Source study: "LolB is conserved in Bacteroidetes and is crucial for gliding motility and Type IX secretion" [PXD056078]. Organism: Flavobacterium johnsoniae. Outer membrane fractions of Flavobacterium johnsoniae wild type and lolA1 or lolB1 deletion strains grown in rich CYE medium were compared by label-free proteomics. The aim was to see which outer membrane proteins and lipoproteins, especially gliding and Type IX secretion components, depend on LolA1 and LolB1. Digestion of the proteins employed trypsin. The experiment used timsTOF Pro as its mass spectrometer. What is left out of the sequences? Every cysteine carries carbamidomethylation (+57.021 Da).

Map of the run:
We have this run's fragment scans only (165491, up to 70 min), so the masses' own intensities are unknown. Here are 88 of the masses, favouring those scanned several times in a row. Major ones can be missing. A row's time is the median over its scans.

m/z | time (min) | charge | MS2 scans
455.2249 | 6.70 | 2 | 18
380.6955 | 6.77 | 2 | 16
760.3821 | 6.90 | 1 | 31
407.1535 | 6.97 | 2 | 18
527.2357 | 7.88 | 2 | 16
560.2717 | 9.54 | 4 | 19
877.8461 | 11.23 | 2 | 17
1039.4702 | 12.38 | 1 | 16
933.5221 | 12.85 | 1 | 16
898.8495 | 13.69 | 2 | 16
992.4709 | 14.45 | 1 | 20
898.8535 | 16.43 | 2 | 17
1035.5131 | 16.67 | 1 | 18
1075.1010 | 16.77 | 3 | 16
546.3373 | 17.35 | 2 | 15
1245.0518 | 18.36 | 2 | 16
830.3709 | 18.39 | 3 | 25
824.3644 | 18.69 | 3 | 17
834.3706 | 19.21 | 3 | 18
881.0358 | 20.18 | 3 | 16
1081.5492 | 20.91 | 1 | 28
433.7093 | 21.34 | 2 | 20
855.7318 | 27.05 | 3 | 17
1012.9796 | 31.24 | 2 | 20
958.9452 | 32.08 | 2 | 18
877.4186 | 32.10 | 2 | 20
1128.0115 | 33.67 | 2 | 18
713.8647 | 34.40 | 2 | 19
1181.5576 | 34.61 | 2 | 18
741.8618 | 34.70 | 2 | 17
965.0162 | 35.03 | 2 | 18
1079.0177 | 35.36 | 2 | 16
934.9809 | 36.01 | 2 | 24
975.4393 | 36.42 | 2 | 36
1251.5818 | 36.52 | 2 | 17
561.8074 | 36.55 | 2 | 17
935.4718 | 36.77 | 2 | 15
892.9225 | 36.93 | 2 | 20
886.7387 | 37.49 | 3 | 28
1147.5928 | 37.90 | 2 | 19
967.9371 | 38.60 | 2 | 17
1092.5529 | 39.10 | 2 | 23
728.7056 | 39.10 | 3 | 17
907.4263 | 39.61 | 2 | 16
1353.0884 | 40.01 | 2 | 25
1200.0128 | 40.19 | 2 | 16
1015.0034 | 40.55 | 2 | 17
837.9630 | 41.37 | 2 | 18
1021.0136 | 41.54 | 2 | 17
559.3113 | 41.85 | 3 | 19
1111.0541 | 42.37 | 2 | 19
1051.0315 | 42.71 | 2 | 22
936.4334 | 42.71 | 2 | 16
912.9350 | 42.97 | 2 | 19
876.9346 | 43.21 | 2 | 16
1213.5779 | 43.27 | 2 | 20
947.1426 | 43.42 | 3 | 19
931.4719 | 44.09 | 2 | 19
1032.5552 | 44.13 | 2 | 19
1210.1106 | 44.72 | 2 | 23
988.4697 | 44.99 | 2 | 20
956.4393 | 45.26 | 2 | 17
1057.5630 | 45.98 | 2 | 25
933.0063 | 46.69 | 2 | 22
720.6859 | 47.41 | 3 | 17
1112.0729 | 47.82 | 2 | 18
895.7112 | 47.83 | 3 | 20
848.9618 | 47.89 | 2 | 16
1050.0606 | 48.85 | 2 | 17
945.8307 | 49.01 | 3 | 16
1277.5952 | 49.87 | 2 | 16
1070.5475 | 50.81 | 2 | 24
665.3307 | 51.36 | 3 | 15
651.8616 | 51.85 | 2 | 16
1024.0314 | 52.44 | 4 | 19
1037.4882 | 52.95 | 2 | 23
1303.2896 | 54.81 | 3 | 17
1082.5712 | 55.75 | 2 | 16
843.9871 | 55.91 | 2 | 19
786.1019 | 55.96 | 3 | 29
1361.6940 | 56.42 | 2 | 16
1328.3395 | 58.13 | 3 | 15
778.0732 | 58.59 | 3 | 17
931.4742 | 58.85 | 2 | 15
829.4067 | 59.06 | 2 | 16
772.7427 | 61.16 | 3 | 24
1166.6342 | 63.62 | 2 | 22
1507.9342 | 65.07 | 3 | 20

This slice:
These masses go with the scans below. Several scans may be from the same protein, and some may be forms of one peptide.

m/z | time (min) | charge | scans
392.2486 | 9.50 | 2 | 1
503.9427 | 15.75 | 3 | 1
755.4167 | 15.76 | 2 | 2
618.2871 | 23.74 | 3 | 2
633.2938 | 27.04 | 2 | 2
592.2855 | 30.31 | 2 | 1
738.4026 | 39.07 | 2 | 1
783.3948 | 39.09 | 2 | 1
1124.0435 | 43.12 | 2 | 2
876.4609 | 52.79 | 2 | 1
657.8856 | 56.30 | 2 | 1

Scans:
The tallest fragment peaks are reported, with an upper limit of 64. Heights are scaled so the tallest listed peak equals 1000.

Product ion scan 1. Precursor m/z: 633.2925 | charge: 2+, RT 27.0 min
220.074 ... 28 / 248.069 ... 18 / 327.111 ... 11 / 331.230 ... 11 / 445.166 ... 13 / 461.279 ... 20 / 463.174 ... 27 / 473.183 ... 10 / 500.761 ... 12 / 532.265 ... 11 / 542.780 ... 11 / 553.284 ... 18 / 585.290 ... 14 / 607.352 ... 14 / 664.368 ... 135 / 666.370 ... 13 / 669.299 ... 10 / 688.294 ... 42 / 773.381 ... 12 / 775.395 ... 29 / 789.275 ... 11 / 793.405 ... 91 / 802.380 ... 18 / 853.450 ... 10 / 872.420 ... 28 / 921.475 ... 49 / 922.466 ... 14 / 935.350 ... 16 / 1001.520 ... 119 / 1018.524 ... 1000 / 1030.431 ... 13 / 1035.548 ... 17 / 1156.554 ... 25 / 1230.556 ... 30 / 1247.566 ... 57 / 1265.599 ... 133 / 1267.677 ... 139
Annotation: y3 +LAK (331.23) | y5 +FE (607.35) | y6 +G (664.37) | y7 +E (793.41) | y8 +Q (921.48) | y9 +P (1018.52) | y10++ +S (553.28) | b2 +CS (248.07) | b4 +PQ (473.18) | b8 (935.35) | y7-H2O (775.40) | y9-H2O++ (500.76) | b3-H2O (327.11) | b7-NH3 (789.28) | b9-H2O (1030.43) | a2 (220.07) | internal PQEGFE (688.29)
Interpretation: CSPQEGFELAK
Conf.: 99%
Source protein: Anthranilate phosphoribosyltransferase (trpD, A5FA70)

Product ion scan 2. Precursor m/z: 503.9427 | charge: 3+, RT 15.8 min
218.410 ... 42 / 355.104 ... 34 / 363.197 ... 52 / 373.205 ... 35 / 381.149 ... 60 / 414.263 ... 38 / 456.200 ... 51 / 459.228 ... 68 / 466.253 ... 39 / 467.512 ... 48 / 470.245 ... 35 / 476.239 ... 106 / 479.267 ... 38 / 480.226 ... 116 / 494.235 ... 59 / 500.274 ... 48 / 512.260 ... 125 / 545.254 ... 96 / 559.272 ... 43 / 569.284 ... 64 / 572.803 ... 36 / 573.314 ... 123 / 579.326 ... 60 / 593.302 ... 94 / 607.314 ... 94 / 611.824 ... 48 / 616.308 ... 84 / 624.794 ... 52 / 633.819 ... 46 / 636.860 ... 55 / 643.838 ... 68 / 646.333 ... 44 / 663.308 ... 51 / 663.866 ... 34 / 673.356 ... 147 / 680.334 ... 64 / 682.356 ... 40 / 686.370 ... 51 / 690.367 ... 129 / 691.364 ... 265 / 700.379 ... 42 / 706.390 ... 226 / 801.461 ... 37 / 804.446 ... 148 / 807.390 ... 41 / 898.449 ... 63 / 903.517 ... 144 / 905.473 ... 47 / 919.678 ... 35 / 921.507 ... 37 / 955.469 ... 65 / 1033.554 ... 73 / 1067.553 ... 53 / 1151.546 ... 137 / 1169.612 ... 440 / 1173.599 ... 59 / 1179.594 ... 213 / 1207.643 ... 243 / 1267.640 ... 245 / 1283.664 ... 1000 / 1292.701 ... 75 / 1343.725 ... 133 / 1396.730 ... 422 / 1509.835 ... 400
Annotation: y4 (476.24) | y6 +SK (691.36) | y7 +L (804.45) | y8 +V (903.52) | y10 +HE (1169.61) | y11 +N (1283.66) | y12 +I (1396.73) | y12+++ (466.25) | b5 (607.31) | b6 +V (706.39) | b11 (1292.70) | b12++ +A (682.36) | y6-H2O (673.36) | y11-NH3++ (633.82) | y12-NH3++ (690.37) | b7-H2O (801.46) | b10-H2O++ (573.31) | a5 (579.33) | prec (1509.84) | internal INHE (494.24)
Interpretation: LINHEVLSKEEAK
Conf.: 90%
Source protein: Anthranilate phosphoribosyltransferase (trpD, A5FA70)

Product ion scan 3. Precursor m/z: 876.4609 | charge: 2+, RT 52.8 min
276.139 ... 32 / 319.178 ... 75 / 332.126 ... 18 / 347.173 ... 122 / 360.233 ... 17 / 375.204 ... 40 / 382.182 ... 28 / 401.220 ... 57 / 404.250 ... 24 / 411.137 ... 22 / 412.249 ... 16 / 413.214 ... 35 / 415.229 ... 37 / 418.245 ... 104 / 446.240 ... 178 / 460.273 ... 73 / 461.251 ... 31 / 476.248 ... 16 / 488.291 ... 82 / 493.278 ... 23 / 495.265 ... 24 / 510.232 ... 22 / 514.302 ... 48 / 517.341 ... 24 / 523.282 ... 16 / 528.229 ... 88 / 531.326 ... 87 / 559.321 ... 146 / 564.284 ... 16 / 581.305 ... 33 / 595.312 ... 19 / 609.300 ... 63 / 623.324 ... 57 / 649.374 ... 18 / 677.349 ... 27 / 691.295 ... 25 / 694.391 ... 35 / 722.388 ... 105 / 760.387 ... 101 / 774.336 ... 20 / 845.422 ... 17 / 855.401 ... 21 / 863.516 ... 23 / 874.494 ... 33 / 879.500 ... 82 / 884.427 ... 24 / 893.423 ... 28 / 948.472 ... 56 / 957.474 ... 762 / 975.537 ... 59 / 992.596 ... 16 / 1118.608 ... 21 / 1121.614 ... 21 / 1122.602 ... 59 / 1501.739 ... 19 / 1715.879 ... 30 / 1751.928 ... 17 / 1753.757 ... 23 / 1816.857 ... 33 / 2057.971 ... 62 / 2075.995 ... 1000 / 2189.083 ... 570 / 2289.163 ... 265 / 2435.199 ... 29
Annotation: y4 (404.25) | y5 +I (517.34) | y8 +FTN (879.50) | y9 +I (992.60) | y10 +E (1121.61) | y9-NH3 (975.54) | y9-NH3++ (488.29) | y14-H2O++ (760.39) | b8-H2O (855.40) | prec (1751.93)
Interpretation: TIEESAEIFTNIISGK
Conf.: 65%
Source protein: Anthranilate phosphoribosyltransferase (trpD, A5FA70), if the peptide is right

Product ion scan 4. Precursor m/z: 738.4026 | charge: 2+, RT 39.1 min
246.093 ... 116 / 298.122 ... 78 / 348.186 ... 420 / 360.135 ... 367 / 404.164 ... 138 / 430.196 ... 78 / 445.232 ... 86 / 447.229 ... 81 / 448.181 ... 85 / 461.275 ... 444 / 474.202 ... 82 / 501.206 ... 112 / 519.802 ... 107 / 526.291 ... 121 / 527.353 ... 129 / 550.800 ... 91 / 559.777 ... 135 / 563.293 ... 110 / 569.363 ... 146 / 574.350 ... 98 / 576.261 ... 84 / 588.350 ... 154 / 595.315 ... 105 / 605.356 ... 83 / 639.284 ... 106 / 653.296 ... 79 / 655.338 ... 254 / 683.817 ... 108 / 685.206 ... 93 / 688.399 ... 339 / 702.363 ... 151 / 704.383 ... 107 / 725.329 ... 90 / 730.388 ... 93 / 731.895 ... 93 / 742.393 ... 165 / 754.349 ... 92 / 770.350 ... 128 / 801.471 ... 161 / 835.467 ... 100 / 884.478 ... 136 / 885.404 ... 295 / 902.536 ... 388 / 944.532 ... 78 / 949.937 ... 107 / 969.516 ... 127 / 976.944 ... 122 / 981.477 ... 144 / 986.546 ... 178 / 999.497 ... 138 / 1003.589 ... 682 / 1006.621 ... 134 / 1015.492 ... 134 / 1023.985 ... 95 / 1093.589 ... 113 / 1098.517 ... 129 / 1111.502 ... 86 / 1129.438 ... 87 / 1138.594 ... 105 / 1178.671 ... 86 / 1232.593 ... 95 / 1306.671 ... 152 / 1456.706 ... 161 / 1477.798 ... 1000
Annotation: y3 +NSK (348.19) | y4 +I (461.28) | y5 +I (574.35) | y6 +N (688.40) | y7 +L (801.47) | y8 +T (902.54) | y9 +T (1003.59) | b2 +MN (246.09) | b3 +N (360.14) | y9-NH3 (986.55) | b8-NH3 (885.40)
Interpretation: MNNLTTLNIINSK
Conf.: 99%
Source protein: Uncharacterized protein (Fjoh_0895, A5FLI7)

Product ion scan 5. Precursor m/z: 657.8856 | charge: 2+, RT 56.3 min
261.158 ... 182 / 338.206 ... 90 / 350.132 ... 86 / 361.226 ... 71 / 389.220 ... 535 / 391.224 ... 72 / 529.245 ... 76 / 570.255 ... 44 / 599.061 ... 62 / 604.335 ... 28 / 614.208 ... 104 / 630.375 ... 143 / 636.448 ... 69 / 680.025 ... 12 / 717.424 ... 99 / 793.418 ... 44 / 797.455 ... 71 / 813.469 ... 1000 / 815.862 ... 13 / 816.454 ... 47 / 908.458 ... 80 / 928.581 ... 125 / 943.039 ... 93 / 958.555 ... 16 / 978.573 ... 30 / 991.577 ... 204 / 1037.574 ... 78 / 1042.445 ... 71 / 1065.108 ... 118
Annotation: y7 (813.47) | b2 +FL (261.16) | b3 +Q (389.22) | y9-NH3 (1037.57) | a3 (361.23)
Interpretation: FLQIPIPMLSR
Conf.: 90%
Source protein: Uncharacterized protein (Fjoh_0895, A5FLI7)

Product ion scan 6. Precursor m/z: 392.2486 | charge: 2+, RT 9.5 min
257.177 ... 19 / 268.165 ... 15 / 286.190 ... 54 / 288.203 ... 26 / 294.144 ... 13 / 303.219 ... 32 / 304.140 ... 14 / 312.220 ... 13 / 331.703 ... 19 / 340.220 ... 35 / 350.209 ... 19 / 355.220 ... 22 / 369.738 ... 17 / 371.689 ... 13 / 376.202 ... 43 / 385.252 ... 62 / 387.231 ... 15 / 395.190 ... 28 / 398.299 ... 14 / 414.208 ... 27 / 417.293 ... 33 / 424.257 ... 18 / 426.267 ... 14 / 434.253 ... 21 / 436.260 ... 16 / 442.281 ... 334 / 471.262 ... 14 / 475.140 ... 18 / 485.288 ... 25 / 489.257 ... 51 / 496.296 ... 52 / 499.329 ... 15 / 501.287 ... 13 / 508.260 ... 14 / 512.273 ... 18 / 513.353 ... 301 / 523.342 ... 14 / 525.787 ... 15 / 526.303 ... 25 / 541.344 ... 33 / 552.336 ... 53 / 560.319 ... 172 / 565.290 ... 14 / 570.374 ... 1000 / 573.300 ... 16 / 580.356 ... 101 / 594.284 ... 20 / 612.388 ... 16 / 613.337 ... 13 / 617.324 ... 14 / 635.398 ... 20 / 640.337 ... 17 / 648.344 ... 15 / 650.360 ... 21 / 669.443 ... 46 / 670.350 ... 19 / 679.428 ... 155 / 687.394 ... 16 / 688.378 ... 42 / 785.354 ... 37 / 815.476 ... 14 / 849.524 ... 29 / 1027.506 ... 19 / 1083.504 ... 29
Annotation: y4 (513.35) | y4++ (257.18) | y5 +G (570.37) | y6 +V (669.44) | y2-NH3 (286.19) | internal GPI (268.17)
Interpretation: NVGPIRK
Conf.: 99%
Source protein: Anthranilate phosphoribosyltransferase (trpD, A5FA70)

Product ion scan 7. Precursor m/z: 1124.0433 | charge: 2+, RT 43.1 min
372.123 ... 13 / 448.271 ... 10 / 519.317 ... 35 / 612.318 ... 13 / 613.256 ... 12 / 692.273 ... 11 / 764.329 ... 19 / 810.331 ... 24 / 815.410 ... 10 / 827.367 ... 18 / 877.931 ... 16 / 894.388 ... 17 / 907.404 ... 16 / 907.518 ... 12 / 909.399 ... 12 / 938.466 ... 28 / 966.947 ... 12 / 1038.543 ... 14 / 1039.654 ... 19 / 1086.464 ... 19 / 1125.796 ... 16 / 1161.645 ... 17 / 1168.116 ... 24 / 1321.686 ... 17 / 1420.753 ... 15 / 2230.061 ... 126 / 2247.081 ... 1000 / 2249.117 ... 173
Annotation: y4 (448.27) | y5 +A (519.32) | y12 (1161.65) | y13 +C (1321.69) | y14 +V (1420.75) | y18++ (938.47) | b8 (827.37) | b10 +VC (1086.46) | b8-NH3 (810.33) | b9-NH3 (909.40)
Interpretation: GNEAQNNVVCANAAMAIATVTK
Conf.: 90%
Source protein: Anthranilate phosphoribosyltransferase (trpD, A5FA70)

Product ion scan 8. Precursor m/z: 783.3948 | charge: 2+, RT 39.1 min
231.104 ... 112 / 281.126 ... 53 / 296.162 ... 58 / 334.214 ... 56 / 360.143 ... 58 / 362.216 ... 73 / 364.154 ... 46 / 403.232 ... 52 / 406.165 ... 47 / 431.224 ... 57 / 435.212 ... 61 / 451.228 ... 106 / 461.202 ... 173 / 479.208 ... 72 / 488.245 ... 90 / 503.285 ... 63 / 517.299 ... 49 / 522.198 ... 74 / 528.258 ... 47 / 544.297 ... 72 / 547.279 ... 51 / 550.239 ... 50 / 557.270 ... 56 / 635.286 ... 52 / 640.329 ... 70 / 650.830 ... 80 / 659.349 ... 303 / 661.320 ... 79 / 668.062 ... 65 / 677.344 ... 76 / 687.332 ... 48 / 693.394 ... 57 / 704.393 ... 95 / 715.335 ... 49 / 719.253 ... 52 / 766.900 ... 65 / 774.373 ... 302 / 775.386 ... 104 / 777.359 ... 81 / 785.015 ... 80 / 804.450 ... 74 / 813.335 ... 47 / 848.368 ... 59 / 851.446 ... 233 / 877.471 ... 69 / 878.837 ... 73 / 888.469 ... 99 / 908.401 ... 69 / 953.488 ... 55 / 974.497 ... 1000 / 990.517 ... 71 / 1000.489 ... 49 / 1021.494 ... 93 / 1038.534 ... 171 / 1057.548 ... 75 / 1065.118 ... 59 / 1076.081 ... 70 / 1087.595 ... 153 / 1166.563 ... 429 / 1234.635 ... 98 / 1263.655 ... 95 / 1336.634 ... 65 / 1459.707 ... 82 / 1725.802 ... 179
Annotation: y3 +IDR (403.23) | y5 +QQ (659.35) | y6 +D (774.37) | y8 +SL (974.50) | y9 +I (1087.60) | y9++ (544.30) | y10 +F (1234.64) | b4 (479.21) | b4-H2O (461.20) | b6-H2O (661.32)
Interpretation: TETFISLDQQIDR
Conf.: 99%
Source protein: Lrp/AsnC family transcriptional regulator, regulator for asnA, asnC and gidA (SAMN05444388_11179, A0A1M5TD19)

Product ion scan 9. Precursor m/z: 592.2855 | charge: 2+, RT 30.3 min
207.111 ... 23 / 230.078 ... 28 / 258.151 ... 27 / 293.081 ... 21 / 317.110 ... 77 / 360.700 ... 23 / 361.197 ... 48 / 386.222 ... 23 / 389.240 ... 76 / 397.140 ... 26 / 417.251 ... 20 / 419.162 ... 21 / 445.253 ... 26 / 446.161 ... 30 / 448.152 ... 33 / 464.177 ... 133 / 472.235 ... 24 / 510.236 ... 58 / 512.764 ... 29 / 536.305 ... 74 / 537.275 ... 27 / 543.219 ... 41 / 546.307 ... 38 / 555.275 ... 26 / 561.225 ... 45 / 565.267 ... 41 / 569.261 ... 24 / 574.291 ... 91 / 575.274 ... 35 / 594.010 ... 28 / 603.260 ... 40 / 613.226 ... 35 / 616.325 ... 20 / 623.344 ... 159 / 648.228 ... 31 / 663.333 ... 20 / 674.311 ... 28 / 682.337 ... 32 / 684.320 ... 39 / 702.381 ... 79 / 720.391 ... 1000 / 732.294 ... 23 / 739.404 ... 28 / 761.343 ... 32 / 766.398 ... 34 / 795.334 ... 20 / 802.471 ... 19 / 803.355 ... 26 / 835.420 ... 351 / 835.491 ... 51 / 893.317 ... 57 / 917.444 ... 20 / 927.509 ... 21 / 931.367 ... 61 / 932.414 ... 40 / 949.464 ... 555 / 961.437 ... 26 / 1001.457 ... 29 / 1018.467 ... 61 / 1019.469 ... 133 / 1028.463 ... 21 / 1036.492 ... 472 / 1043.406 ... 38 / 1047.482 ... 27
Annotation: y3 +LEK (389.24) | y4 +F (536.31) | y5 +S (623.34) | y6 +P (720.39) | y6++ (360.70) | y7 +D (835.42) | y8 +N (949.46) | y9 +S (1036.49) | b4 (464.18) | b5 +P (561.23) | b7 +SF (795.33) | y6-H2O (702.38) | y9-NH3 (1019.47) | y9-NH3++ (510.24) | b4-H2O (446.16) | b5-H2O (543.22) | a2 (207.11) | internal ND (230.08) | internal SND (317.11) | internal PSFLE (574.29)
Interpretation: FSNDPSFLEK
Conf.: 99%
Source protein: Anthranilate phosphoribosyltransferase (trpD, A5FA70)

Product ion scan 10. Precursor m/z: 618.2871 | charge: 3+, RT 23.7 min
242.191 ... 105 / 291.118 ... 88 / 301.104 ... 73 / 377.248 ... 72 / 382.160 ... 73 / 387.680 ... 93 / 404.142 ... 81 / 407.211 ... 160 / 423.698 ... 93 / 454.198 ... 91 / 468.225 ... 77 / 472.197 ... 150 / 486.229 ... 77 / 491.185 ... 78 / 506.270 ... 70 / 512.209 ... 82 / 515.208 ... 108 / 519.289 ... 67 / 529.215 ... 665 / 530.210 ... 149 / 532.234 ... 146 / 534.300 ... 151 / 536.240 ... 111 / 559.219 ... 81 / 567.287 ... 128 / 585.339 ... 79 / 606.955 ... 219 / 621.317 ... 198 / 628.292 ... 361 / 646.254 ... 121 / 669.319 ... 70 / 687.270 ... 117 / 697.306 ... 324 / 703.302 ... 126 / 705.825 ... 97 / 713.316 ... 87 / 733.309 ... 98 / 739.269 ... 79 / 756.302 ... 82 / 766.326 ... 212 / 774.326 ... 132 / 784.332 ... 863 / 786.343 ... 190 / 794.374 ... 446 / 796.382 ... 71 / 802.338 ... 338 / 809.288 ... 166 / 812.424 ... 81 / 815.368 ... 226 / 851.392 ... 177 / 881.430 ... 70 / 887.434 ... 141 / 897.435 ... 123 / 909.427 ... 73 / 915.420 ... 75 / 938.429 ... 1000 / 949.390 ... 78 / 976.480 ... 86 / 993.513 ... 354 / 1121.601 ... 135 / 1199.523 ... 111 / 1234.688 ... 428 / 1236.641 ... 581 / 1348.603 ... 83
Annotation: y4 (506.27) | y7 +SSN (794.37) | y8 +G (851.39) | y9 +S (938.43) | b4 (472.20) | b5 +G (529.22) | b6 +V (628.29) | b8 +SS (802.34) | b9 +I (915.42) | b3-H2O (291.12) | b7-H2O (697.31) | b8-H2O (784.33) | b9-H2O (897.44) | a9 (887.43)
Interpretation: HGNYGVSSISGSSNVMEK
Conf.: 90%
Source protein: Anthranilate phosphoribosyltransferase (trpD, A5FA70)

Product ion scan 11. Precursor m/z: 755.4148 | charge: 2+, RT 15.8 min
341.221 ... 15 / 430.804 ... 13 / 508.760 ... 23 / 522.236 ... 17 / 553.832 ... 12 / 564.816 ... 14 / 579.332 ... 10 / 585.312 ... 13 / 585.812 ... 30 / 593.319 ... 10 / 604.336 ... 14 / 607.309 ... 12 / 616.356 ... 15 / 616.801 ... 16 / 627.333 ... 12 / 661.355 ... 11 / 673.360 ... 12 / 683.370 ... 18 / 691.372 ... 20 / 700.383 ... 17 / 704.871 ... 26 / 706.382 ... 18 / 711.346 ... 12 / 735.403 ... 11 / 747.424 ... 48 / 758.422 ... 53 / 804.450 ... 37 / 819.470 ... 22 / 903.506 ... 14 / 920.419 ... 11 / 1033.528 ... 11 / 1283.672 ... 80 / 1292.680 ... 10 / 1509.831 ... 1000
The same neutral mass as scan 2, at another charge and at about the same time. Shared peaks include scan 2's b5, b6, b11, y6, y7, y8 and y11.
Annotation: y5 (604.34) | y6 +S (691.37) | y7 +L (804.45) | y8 +V (903.51) | y10++ +HE (585.31) | y11 +N (1283.67) | b3 +LIN (341.22) | b5 +HE (607.31) | b6 +V (706.38) | b7 +L (819.47) | b11 (1292.68) | y6-H2O (673.36) | prec (1509.83)
Interpretation: LINHEVLSKEEAK
Conf.: 99%
Source protein: Anthranilate phosphoribosyltransferase (trpD, A5FA70)

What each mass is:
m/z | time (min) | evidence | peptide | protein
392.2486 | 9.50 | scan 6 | NVGPIRK | trpD
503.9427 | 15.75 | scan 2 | LINHEVLSKEEAK | trpD
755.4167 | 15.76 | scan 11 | LINHEVLSKEEAK | trpD
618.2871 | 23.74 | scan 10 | HGNYGVSSISGSSNVMEK | trpD
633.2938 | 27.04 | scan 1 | CSPQEGFELAK | trpD
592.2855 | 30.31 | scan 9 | FSNDPSFLEK | trpD
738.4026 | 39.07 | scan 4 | MNNLTTLNIINSK | Uncharacterized protein (A5FLI7)
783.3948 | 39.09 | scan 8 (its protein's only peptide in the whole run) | TETFISLDQQIDR | Lrp/AsnC family transcriptional regulator, regulator for asnA, asnC and gidA (A0A1M5TD19) (rests on one peptide)
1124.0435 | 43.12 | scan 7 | GNEAQNNVVCANAAMAIATVTK | trpD
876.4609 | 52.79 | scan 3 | TIEESAEIFTNIISGK (uncertain) | trpD, if the peptide is right
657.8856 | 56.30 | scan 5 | FLQIPIPMLSR | Uncharacterized protein (A5FLI7)

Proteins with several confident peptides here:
- Scans 1, 2, 6, 7, 9, 10 and 11: 6 peptides of Anthranilate phosphoribosyltransferase (trpD, A5FA70). These scans cover residues 8-20, 108-125, 130-139, 160-166 and 278-310 of its 330 residues. Scan 3 may belong here too.
- Scans 4 and 5: 2 peptides of Uncharacterized protein (Fjoh_0895, A5FLI7). These scans cover residues 80-90 and 241-253 of its 299 residues.